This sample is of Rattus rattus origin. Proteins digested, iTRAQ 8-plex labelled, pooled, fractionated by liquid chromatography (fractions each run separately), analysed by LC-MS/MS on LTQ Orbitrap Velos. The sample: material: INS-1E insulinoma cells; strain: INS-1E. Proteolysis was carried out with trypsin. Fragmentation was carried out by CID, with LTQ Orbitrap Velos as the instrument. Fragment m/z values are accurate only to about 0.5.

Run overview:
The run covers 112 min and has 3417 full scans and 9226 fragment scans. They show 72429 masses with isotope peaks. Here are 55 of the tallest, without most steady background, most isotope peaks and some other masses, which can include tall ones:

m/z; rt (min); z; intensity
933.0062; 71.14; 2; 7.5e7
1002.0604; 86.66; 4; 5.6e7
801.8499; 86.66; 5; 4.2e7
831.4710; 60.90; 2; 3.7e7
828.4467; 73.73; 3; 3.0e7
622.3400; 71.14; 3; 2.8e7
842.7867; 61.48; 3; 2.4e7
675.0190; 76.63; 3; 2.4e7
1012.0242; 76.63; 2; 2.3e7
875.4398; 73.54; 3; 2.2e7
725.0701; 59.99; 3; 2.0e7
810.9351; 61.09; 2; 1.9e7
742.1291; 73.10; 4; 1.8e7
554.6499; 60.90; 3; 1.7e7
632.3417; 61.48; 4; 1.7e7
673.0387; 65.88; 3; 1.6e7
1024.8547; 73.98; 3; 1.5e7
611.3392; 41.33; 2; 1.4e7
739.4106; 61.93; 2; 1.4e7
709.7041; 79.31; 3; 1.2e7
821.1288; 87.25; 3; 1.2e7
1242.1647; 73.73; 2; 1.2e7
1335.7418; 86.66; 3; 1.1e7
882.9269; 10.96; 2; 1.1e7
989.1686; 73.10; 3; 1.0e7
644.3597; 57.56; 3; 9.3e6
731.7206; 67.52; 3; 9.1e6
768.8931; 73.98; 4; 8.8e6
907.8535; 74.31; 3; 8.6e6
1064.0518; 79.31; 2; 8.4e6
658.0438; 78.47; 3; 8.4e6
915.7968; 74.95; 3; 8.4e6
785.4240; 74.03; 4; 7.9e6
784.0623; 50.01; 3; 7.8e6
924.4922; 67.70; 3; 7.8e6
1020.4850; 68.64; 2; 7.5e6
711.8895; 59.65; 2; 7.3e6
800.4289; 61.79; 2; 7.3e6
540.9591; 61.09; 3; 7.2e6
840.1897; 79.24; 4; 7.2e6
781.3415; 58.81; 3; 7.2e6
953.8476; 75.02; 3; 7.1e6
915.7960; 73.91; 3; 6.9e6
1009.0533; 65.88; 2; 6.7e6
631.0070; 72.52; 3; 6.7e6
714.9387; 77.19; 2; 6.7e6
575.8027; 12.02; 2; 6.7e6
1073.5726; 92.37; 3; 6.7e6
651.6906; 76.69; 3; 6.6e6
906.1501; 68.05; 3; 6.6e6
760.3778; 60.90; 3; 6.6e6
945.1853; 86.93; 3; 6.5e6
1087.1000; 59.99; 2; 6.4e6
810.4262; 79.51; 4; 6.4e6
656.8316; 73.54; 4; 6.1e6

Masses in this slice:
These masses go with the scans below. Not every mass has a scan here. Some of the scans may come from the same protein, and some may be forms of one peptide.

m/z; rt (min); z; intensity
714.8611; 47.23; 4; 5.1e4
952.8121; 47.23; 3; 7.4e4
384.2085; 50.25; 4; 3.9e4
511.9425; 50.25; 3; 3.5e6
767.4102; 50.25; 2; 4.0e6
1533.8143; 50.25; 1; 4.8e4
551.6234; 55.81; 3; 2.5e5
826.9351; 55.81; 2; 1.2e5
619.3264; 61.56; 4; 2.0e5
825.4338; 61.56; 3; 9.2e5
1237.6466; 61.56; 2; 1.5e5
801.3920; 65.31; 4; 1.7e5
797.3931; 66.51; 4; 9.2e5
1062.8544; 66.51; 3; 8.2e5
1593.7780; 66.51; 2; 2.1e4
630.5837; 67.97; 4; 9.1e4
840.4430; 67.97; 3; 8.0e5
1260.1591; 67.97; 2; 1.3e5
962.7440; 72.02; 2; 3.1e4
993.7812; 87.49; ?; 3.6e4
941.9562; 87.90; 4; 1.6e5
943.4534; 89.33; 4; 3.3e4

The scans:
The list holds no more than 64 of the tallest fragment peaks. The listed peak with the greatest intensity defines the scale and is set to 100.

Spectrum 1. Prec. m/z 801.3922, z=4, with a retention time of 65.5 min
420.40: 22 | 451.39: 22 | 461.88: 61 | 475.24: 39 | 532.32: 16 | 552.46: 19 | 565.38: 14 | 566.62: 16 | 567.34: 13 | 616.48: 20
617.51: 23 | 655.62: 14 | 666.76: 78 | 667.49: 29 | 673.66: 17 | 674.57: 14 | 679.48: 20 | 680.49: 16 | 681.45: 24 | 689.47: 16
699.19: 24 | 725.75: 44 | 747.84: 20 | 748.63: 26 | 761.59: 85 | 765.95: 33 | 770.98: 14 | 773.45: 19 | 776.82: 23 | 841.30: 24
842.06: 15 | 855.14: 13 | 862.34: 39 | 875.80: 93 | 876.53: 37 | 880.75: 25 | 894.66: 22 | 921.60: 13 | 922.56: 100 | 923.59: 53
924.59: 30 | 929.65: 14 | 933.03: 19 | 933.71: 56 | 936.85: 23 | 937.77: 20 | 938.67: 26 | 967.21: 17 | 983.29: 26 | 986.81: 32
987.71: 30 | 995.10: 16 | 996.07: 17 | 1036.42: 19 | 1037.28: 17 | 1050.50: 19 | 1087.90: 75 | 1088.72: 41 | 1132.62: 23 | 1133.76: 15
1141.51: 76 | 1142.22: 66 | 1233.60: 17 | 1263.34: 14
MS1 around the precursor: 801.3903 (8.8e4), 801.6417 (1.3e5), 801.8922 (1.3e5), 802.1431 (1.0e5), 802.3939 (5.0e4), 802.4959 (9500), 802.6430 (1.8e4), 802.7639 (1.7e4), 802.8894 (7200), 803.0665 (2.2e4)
Candidate peptides: no reliable match

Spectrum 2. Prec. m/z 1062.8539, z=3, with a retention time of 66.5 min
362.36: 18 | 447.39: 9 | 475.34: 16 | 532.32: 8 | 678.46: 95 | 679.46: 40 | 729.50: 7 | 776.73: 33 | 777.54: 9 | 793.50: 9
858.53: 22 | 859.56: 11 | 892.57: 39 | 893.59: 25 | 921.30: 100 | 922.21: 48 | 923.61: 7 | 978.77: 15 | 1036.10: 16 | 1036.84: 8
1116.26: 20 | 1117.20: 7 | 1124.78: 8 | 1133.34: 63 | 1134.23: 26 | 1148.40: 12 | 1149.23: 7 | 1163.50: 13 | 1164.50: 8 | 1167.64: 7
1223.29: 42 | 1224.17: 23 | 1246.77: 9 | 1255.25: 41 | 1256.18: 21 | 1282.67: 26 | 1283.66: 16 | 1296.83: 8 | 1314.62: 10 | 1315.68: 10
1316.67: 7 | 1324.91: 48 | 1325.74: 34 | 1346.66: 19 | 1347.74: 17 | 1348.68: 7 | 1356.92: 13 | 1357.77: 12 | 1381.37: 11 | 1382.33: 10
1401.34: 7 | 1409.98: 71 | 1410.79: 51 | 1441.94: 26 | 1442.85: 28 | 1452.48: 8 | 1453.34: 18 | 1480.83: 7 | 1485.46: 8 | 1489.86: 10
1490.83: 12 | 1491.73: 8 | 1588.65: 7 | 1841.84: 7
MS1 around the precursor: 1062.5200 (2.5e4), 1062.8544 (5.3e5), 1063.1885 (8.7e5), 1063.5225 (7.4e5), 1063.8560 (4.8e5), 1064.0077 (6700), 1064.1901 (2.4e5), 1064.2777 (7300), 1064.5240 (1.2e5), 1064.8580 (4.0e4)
Candidate peptides:
1) [iTRAQ8plex]-GIGM[Oxidation]NEPLVDC[Carbamidomethyl]EGYPRADVDLYQVR (0.90)
From: 26S proteasome non-ATPase regulatory subunit 9 (Psmd9, Q9WTV5, Rattus norvegicus)
Fragment ions: 678.46 (y5+) | 892.57 (y7+) | 776.73 (y13++) | 921.30 (y15++) | 978.77 (y16++) | 1133.34 (y19++) | 1356.92 (y23++) | 362.36 (b1+) | 475.34 (b2+) | 532.32 (b3+) | 1346.66 (b10+) | 1148.40 (b18++) | 1489.86 (b11-NH3+) | 447.39 (a2+) | 793.50 (y6+ or b5+) | 893.59 (y7+ iso1) | 1347.74 (b10+ iso1)

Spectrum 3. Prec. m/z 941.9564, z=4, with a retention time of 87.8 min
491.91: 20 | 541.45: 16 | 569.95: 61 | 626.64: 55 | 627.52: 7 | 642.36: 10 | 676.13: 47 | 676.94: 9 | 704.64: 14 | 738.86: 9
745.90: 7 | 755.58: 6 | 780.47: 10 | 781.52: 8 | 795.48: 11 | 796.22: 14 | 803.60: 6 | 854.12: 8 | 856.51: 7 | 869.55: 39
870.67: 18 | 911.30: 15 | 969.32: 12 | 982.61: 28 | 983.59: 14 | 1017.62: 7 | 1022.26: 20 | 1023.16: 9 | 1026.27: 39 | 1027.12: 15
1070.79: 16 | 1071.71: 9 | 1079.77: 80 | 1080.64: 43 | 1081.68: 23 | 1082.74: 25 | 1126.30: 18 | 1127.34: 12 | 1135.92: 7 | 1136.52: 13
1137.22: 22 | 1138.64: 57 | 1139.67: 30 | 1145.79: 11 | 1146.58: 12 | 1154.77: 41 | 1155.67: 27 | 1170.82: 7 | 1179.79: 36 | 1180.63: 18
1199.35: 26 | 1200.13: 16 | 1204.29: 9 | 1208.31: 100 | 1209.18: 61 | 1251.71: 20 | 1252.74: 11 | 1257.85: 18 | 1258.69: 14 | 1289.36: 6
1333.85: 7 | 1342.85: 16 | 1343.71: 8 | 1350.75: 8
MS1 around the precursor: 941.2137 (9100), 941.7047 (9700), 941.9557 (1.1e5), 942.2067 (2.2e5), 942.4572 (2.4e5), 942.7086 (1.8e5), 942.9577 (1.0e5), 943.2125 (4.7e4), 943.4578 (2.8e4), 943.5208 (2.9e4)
Candidate peptides:
1) [iTRAQ8plex]-SSYLNIVGLVGSIDNDFC[Carbamidomethyl]GTDM[Dioxidation]TIGTDSALHR (0.35)
From: ATP-dependent 6-phosphofructokinase (Pfkm, A0A0G2KBC7, Rattus norvegicus), if the peptide is right
Fragment ions: 856.51 (y8+) | 1022.26 (y18++) | 1079.77 (y19++) | 1135.92 (y20++) | 1179.79 (y21++) | 1208.31 (y22++) | 1342.85 (y25++) | 642.36 (b3+) | 755.58 (b4+) | 869.55 (b5+) | 982.61 (b6+) | 1138.64 (b8+) | 569.95 (b8++) | 1251.71 (b9+) | 626.64 (b9++) | 1350.75 (b10+) | 1257.85 (y23++ or b21-H2O++) | 870.67 (b5+ iso1) | 983.59 (b6+ iso1) | 1139.67 (b8+ iso1) | 1252.74 (b9+ iso1)

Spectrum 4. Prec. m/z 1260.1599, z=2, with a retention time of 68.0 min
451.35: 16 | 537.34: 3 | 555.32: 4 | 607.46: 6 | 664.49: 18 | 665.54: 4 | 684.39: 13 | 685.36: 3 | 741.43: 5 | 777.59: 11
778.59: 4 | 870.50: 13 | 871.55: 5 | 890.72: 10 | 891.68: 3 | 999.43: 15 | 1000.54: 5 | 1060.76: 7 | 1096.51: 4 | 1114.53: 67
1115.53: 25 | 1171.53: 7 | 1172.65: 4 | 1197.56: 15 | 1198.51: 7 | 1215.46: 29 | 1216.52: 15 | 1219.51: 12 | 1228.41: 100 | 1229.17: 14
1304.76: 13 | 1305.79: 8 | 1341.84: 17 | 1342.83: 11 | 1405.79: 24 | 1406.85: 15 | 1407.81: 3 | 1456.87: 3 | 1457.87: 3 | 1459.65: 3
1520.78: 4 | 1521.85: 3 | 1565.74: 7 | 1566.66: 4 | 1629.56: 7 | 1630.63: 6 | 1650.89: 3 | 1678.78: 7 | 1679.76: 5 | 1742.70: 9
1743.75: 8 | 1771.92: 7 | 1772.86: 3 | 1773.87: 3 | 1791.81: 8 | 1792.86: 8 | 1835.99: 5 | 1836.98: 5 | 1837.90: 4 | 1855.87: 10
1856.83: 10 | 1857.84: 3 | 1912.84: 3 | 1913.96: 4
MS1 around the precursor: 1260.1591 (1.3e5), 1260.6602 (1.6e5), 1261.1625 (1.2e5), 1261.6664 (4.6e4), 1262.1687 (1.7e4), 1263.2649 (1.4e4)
Candidate peptides:
1) [iTRAQ8plex]-SYEGEEDTPM[Oxidation]GLLLGGVK[iTRAQ8plex] (0.99)
From: Ubiquitin carboxyl-terminal hydrolase 47 (Usp47, A0A8I6A571, Rattus norvegicus)
Fragment ions: 451.35 (y1+) | 607.46 (y3+) | 664.49 (y4+) | 777.59 (y5+) | 890.72 (y6+) | 1060.76 (y8+) | 1304.76 (y10+) | 1405.79 (y11+) | 1520.78 (y12+) | 1835.99 (y15+) | 555.32 (b2+) | 684.39 (b3+) | 741.43 (b4+) | 870.50 (b5+) | 999.43 (b6+) | 1114.53 (b7+) | 1215.46 (b8+) | 1459.65 (b10+) | 1629.56 (b12+) | 1742.70 (b13+) | 1855.87 (b14+) | 1912.84 (b15+) | 537.34 (b2-H2O+) | 1096.51 (b7-H2O+) | 1197.56 (b8-H2O+) | 665.54 (y4+ iso1) | 685.36 (b3+ iso1) | 778.59 (y5+ iso1) | 871.55 (b5+ iso1) | 891.68 (y6+ iso1) | 1000.54 (b6+ iso1) | 1115.53 (b7+ iso1) | 1198.51 (b8-H2O+ iso1) | 1216.52 (b8+ iso1) | 1305.79 (y10+ iso1) | 1406.85 (y11+ iso1) | 1521.85 (y12+ iso1) | 1630.63 (b12+ iso1) | 1743.75 (b13+ iso1) | 1836.98 (y15+ iso1) | 1856.83 (b14+ iso1) | 1913.96 (b15+ iso1)

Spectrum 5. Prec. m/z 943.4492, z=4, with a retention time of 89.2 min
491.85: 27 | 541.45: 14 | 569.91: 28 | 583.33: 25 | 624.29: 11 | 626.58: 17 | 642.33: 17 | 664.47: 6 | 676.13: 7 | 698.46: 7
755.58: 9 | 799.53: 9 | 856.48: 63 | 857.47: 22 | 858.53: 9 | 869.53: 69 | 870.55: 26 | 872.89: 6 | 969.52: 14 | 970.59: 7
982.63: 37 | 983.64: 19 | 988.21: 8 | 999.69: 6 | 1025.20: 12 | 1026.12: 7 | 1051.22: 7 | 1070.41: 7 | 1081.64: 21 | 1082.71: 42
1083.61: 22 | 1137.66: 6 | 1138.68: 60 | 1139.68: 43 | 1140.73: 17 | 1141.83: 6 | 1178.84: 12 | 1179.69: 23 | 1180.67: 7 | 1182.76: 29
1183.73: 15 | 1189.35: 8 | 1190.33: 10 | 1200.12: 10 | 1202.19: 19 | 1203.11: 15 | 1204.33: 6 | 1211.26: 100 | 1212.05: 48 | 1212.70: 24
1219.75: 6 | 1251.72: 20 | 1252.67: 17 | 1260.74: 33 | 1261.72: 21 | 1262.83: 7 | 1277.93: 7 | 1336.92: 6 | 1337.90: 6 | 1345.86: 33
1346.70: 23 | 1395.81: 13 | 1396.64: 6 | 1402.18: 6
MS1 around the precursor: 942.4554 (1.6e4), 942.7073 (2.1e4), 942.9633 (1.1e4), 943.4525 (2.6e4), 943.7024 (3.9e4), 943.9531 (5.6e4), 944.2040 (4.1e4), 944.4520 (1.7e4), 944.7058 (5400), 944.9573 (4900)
Candidate peptides:
1) [iTRAQ8plex]-SSYLNIVGLVGSIDNDFC[Carbamidomethyl]GTDM[Oxidation]TIGTDSALHR with a sodium ion in place of a proton (+21.982 Da) (unlocalised) (0.90)
From: ATP-dependent 6-phosphofructokinase (Pfkm, A0A0G2KBC7, Rattus norvegicus)
Fragment ions: 583.33 (y5+) | 698.46 (y6+) | 799.53 (y7+) | 856.48 (y8+) | 969.52 (y9+) | 1082.71 (y19++) | 1182.76 (y21++) | 1211.26 (y22++) | 1260.74 (y23++) | 1345.86 (y25++) | 642.33 (b3+) | 755.58 (b4+) | 869.53 (b5+) | 982.63 (b6+) | 491.85 (b6++) | 1081.64 (b7+) | 1138.68 (b8+) | 569.91 (b8++) | 1251.72 (b9+) | 626.58 (b9++) | 1277.93 (b21++) | 1202.19 (y22-H2O++) | 624.29 (b3-H2O+) | 857.47 (y8+ iso1) | 870.55 (b5+ iso1) | 970.59 (y9+ iso1) | 983.64 (b6+ iso1) | 1139.68 (b8+ iso1) | 1252.67 (b9+ iso1)

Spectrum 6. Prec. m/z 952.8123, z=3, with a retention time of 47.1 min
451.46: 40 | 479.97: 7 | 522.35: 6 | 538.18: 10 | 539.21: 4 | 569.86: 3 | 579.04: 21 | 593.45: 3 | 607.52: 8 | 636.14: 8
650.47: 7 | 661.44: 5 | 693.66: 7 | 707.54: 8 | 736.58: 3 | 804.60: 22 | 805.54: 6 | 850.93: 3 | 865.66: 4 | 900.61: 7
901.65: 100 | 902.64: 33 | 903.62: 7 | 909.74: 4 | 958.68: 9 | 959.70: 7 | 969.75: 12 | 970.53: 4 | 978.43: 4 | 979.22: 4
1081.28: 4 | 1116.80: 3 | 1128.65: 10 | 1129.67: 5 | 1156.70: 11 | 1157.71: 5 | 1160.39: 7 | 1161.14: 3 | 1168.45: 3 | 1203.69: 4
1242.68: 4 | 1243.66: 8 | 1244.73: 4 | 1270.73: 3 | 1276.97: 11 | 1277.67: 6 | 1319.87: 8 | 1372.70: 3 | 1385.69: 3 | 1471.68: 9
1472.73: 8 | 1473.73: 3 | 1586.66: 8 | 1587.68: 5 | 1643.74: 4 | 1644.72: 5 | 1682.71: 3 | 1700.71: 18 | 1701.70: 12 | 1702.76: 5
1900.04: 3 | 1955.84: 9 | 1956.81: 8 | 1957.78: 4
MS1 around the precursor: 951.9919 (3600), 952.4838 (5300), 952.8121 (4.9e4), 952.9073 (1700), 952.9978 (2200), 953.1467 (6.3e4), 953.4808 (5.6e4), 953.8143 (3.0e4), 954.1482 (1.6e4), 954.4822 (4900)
Candidate peptides:
1) [Acetyl]-AM[Oxidation]NYSAK[iTRAQ8plex]DEVDGGPTGPPGGAAK[iTRAQ8plex] (0.99)
From: Cell cycle control protein 50A (Tmem30a, Q6AY41, Rattus norvegicus)
Fragment ions: 451.46 (y1+) | 522.35 (y2+) | 593.45 (y3+) | 650.47 (y4+) | 707.54 (y5+) | 804.60 (y6+) | 901.65 (y7+) | 958.68 (y8+) | 479.97 (y8++) | 1156.70 (y10+) | 579.04 (y10++) | 607.52 (y11++) | 1270.73 (y12+) | 636.14 (y12++) | 1385.69 (y13+) | 693.66 (y13++) | 1081.28 (y17++) | 1116.80 (y18++) | 1160.39 (y19++) | 538.18 (b4+) | 1128.65 (b7+) | 1243.66 (b8+) | 1372.70 (b9+) | 1471.68 (b10+) | 736.58 (b10++) | 1586.66 (b11+) | 1643.74 (b12+) | 1700.71 (b13+) | 850.93 (b13++) | 1955.84 (b16+) | 978.43 (b16++) | 1168.45 (b21++) | 1203.69 (b22++) | 969.75 (b16-H2O++) | 539.21 (b4+ iso1) | 805.54 (y6+ iso1) | 902.64 (y7+ iso1) | 959.70 (y8+ iso1) | 1129.67 (b7+ iso1) | 1157.71 (y10+ iso1) | 1244.73 (b8+ iso1) | 1472.73 (b10+ iso1) | 1587.68 (b11+ iso1) | 1644.72 (b12+ iso1) | 1701.70 (b13+ iso1) | 1956.81 (b16+ iso1)

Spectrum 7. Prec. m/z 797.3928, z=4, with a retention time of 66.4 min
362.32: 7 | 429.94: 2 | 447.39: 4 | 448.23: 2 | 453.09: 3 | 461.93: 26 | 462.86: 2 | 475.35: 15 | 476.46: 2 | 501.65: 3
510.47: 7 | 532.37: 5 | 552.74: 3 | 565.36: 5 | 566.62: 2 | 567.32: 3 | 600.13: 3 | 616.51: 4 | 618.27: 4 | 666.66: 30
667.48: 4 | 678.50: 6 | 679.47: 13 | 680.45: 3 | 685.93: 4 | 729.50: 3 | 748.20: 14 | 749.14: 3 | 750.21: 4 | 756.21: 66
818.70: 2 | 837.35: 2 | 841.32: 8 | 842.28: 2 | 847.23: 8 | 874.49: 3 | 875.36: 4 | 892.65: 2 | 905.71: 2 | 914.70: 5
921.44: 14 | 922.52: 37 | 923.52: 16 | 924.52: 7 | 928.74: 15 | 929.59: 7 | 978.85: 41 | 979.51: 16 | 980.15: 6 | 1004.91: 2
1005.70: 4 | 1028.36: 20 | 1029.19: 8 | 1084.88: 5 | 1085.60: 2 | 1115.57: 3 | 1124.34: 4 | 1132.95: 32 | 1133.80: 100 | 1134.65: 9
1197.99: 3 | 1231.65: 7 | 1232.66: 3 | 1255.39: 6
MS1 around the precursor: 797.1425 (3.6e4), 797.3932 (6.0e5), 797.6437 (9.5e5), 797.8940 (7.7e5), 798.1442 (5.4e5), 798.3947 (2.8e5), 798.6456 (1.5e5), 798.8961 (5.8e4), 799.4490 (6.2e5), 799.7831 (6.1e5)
Same neutral mass as scan 2, at another charge and at about the same time. The peaks in common include scan 2's b1+, b2+, b3+, y5+, y7+, y15++, y16++ and y19++.
Candidate peptides:
1) [iTRAQ8plex]-GIGM[Oxidation]NEPLVDC[Carbamidomethyl]EGYPRADVDLYQVR (0.99)
From: 26S proteasome non-ATPase regulatory subunit 9 (Psmd9, Q9WTV5, Rattus norvegicus)
Fragment ions: 565.36 (y4+) | 678.50 (y5+) | 892.65 (y7+) | 666.66 (y11++) | 748.20 (y12++) | 921.44 (y15++) | 978.85 (y16++) | 1028.36 (y17++) | 1132.95 (y19++) | 362.32 (b1+) | 475.35 (b2+) | 532.37 (b3+) | 679.47 (b4+) | 922.52 (b6+) | 461.93 (b6++) | 1231.65 (b9+) | 928.74 (b14++) | 874.49 (y7-H2O+) | 447.39 (a2+) | 476.46 (b2+ iso1) | 680.45 (b4+ iso1) | 923.52 (b6+ iso1) | 1232.66 (b9+ iso1)

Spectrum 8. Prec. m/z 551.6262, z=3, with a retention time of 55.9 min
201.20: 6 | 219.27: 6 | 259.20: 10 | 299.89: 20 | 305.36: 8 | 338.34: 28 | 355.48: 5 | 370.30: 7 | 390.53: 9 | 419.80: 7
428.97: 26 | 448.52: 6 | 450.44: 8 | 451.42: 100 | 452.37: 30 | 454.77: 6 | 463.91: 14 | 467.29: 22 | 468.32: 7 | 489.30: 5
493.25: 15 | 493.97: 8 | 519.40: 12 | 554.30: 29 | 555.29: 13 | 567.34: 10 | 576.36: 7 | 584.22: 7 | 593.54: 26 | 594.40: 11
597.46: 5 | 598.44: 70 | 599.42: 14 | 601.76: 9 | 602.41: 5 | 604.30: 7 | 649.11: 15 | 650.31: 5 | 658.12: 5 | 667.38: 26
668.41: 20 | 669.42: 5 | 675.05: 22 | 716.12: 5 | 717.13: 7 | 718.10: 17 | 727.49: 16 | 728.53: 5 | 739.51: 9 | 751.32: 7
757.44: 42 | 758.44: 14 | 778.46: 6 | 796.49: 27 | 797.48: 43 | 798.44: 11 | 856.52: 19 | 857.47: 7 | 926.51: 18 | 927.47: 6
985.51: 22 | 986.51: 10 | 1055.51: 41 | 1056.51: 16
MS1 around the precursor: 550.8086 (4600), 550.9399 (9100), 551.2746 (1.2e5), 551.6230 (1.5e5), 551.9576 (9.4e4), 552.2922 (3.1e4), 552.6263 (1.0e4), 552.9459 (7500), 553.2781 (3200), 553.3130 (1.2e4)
Candidate peptides:
1) [iTRAQ8plex]-FDTEEEFK[iTRAQ8plex] (0.99)
From: Arginine--tRNA ligase, cytoplasmic (Rars1, P40329, Rattus norvegicus)
Fragment ions: 451.42 (y1+) | 598.44 (y2+) | 299.89 (y2++) | 727.49 (y3+) | 856.52 (y4+) | 428.97 (y4++) | 985.51 (y5+) | 493.25 (y5++) | 567.34 (b2+) | 797.48 (b4+) | 926.51 (b5+) | 463.91 (b5++) | 1055.51 (b6+) | 419.80 (y4-H2O++) | 454.77 (b5-H2O++) | 519.40 (b6-H2O++) | 601.76 (b7++ or y7++) | 599.42 (y2+ iso1) | 728.53 (y3+ iso1) | 798.44 (b4+ iso1) | 857.47 (y4+ iso1) | 927.47 (b5+ iso1) | 986.51 (y5+ iso1) | 1056.51 (b6+ iso1)

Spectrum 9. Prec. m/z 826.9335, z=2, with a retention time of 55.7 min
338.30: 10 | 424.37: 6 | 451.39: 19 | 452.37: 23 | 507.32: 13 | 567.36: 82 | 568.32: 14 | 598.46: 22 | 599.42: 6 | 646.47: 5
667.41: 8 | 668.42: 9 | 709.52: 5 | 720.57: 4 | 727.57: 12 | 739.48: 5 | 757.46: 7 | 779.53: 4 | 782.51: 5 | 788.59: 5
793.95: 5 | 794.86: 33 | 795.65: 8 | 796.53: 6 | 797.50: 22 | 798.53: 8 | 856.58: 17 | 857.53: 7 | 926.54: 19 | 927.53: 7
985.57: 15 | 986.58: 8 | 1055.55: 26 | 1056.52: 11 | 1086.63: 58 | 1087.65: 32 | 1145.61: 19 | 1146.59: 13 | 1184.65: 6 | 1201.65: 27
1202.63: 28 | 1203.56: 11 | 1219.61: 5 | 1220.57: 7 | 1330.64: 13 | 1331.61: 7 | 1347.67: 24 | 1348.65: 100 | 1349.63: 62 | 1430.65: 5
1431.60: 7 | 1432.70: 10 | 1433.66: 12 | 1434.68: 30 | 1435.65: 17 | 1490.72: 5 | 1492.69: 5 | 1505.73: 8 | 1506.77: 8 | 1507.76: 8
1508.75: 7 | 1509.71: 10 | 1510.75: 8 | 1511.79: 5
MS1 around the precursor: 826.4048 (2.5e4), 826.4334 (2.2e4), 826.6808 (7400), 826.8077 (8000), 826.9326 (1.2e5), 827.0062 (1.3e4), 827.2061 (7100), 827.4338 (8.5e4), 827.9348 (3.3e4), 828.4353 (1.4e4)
Same neutral mass as scan 8, at another charge and at about the same time. The peaks in common include scan 8's b4+, b5+, b6+, y1+, y2+, y3+, y4+ and y5+.
Candidate peptides:
1) [iTRAQ8plex]-FDTEEEFK[iTRAQ8plex] (0.99)
From: Arginine--tRNA ligase, cytoplasmic (Rars1, P40329, Rattus norvegicus)
Fragment ions: 451.39 (y1+) | 598.46 (y2+) | 727.57 (y3+) | 856.58 (y4+) | 985.57 (y5+) | 1086.63 (y6+) | 1201.65 (y7+) | 452.37 (b1+) | 567.36 (b2+) | 668.42 (b3+) | 797.50 (b4+) | 926.54 (b5+) | 1055.55 (b6+) | 1202.63 (b7+) | 709.52 (y3-H2O+) | 779.53 (b4-H2O+) | 424.37 (a1+) | 568.32 (b2+ iso1) | 599.42 (y2+ iso1) | 798.53 (b4+ iso1) | 857.53 (y4+ iso1) | 927.53 (b5+ iso1) | 986.58 (y5+ iso1) | 1056.52 (b6+ iso1) | 1087.65 (y6+ iso1) | 1203.56 (b7+ iso1)

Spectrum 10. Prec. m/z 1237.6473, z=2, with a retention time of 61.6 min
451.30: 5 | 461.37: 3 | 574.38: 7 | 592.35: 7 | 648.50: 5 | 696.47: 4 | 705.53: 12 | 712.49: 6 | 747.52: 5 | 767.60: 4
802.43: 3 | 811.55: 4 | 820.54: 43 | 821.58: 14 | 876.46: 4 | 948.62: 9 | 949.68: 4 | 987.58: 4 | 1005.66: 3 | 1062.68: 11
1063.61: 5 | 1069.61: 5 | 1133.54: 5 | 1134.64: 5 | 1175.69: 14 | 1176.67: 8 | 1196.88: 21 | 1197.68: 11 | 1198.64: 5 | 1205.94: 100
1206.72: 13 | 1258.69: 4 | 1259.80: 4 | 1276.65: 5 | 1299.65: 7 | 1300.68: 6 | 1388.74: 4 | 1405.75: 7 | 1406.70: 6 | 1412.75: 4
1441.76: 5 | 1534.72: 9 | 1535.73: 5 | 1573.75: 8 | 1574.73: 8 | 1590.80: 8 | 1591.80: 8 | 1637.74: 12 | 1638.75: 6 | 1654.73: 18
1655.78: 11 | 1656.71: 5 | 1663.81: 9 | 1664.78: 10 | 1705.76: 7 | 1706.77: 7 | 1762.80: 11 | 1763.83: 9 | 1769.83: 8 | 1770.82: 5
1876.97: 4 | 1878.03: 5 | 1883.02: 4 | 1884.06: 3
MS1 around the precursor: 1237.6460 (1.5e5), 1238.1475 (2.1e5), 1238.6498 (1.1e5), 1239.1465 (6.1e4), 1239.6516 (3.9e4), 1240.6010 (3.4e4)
Candidate peptides:
1) [iTRAQ8plex]-SSLLDQNLTEEEVNM[Oxidation]K[iTRAQ8plex] (0.99)
From: Dystonin (Dst, A0A8I5ZQD4, Rattus norvegicus)
Fragment ions: 712.49 (y3+) | 811.55 (y4+) | 1069.61 (y6+) | 1299.65 (y8+) | 1412.75 (y9+) | 1654.73 (y11+) | 1769.83 (y12+) | 1883.02 (y13+) | 592.35 (b3+) | 705.53 (b4+) | 820.54 (b5+) | 948.62 (b6+) | 1062.68 (b7+) | 1175.69 (b8+) | 1276.65 (b9+) | 1405.75 (b10+) | 1534.72 (b11+) | 1663.81 (b12+) | 1762.80 (b13+) | 1876.97 (b14+) | 1637.74 (y11-NH3+) | 461.37 (b2-H2O+) | 574.38 (b3-H2O+) | 802.43 (b5-H2O+) | 1258.69 (b9-H2O+) | 1259.80 (b9-NH3+) | 1388.74 (b10-NH3+) | 821.58 (b5+ iso1) | 949.68 (b6+ iso1) | 1063.61 (b7+ iso1) | 1176.67 (b8+ iso1) | 1300.68 (y8+ iso1) | 1406.70 (b10+ iso1) | 1535.73 (b11+ iso1) | 1638.75 (y11-NH3+ iso1) | 1655.78 (y11+ iso1) | 1664.78 (b12+ iso1) | 1763.83 (b13+ iso1) | 1770.82 (y12+ iso1) | 1878.03 (b14+ iso1) | 1884.06 (y13+ iso1)

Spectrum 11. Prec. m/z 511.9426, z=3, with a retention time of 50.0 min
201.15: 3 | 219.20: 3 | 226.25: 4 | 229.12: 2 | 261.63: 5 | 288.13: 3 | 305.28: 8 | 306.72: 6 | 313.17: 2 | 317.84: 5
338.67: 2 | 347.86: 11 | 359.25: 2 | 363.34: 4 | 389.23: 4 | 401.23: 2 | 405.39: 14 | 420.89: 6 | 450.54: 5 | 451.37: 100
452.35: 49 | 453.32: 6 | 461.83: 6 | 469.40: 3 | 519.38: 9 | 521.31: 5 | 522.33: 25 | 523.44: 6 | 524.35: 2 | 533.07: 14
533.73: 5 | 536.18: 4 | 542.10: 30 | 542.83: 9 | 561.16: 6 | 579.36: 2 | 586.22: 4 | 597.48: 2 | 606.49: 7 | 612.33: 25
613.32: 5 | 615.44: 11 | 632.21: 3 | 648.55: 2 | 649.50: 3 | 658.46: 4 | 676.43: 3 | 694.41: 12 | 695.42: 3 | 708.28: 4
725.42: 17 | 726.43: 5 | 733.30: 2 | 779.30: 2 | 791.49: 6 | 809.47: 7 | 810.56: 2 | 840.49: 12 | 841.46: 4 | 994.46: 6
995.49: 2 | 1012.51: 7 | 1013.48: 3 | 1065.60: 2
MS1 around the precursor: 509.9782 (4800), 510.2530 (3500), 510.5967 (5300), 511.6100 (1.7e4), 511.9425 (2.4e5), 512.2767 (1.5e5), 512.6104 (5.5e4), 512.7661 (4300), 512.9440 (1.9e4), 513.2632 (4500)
Candidate peptides:
1) [iTRAQ8plex]-FC[Carbamidomethyl]LDN[Deamidated]GAK[iTRAQ8plex] (0.99)
From: Phosphoglycerate kinase 1 (Pgk1, P16617, Rattus norvegicus)
Fragment ions: 451.37 (y1+) | 226.25 (y1++) | 522.33 (y2+) | 694.41 (y4+) | 347.86 (y4++) | 809.47 (y5+) | 405.39 (y5++) | 461.83 (y6++) | 612.33 (b2+) | 725.42 (b3+) | 840.49 (b4+) | 420.89 (b4++) | 1012.51 (b6+) | 791.49 (y5-H2O+) | 994.46 (b6-H2O+) | 542.10 (y7++ or b7++) | 523.44 (y2+ iso1) | 613.32 (b2+ iso1) | 695.42 (y4+ iso1) | 726.43 (b3+ iso1) | 810.56 (y5+ iso1) | 841.46 (b4+ iso1) | 1013.48 (b6+ iso1)

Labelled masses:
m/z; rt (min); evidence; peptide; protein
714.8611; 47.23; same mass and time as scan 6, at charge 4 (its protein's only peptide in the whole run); [Acetyl]-AM[Oxidation]NYSAK[iTRAQ8plex]DEVDGGPTGPPGGAAK[iTRAQ8plex]; Tmem30a (rests on one peptide)
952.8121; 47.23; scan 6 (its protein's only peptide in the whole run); [Acetyl]-AM[Oxidation]NYSAK[iTRAQ8plex]DEVDGGPTGPPGGAAK[iTRAQ8plex]; Tmem30a (rests on one peptide)
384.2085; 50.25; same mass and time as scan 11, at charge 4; [iTRAQ8plex]-FC[Carbamidomethyl]LDN[Deamidated]GAK[iTRAQ8plex]; Pgk1
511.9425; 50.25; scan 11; [iTRAQ8plex]-FC[Carbamidomethyl]LDN[Deamidated]GAK[iTRAQ8plex]; Pgk1
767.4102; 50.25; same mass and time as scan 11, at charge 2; [iTRAQ8plex]-FC[Carbamidomethyl]LDN[Deamidated]GAK[iTRAQ8plex]; Pgk1
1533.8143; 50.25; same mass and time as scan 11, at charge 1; [iTRAQ8plex]-FC[Carbamidomethyl]LDN[Deamidated]GAK[iTRAQ8plex]; Pgk1
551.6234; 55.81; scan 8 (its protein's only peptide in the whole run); [iTRAQ8plex]-FDTEEEFK[iTRAQ8plex]; Rars1 (rests on one peptide)
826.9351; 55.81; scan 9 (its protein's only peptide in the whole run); [iTRAQ8plex]-FDTEEEFK[iTRAQ8plex]; Rars1 (rests on one peptide)
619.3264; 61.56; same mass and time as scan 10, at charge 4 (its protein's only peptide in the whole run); [iTRAQ8plex]-SSLLDQNLTEEEVNM[Oxidation]K[iTRAQ8plex]; Dst (rests on one peptide)
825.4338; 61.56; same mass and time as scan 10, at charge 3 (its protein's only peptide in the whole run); [iTRAQ8plex]-SSLLDQNLTEEEVNM[Oxidation]K[iTRAQ8plex]; Dst (rests on one peptide)
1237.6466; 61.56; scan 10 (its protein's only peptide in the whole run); [iTRAQ8plex]-SSLLDQNLTEEEVNM[Oxidation]K[iTRAQ8plex]; Dst (rests on one peptide)
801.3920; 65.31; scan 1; unknown; -
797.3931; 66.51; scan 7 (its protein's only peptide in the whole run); [iTRAQ8plex]-GIGM[Oxidation]NEPLVDC[Carbamidomethyl]EGYPRADVDLYQVR; Psmd9 (rests on one peptide)
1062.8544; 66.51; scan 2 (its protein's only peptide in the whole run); [iTRAQ8plex]-GIGM[Oxidation]NEPLVDC[Carbamidomethyl]EGYPRADVDLYQVR; Psmd9 (rests on one peptide)
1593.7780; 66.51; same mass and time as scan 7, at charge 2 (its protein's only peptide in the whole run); [iTRAQ8plex]-GIGM[Oxidation]NEPLVDC[Carbamidomethyl]EGYPRADVDLYQVR; Psmd9 (rests on one peptide)
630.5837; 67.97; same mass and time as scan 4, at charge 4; [iTRAQ8plex]-SYEGEEDTPM[Oxidation]GLLLGGVK[iTRAQ8plex]; Usp47
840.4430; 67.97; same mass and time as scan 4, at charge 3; [iTRAQ8plex]-SYEGEEDTPM[Oxidation]GLLLGGVK[iTRAQ8plex]; Usp47
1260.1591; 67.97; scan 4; [iTRAQ8plex]-SYEGEEDTPM[Oxidation]GLLLGGVK[iTRAQ8plex]; Usp47
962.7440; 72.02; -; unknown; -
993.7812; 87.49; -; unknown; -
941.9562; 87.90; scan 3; [iTRAQ8plex]-SSYLNIVGLVGSIDNDFC[Carbamidomethyl]GTDM[Dioxidation]TIGTDSALHR (only a guess); Pfkm, if the peptide is right
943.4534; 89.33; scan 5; [iTRAQ8plex]-SSYLNIVGLVGSIDNDFC[Carbamidomethyl]GTDM[Oxidation]TIGTDSALHR, carrying a sodium ion in place of a proton (+21.982 Da) at an undetermined site; Pfkm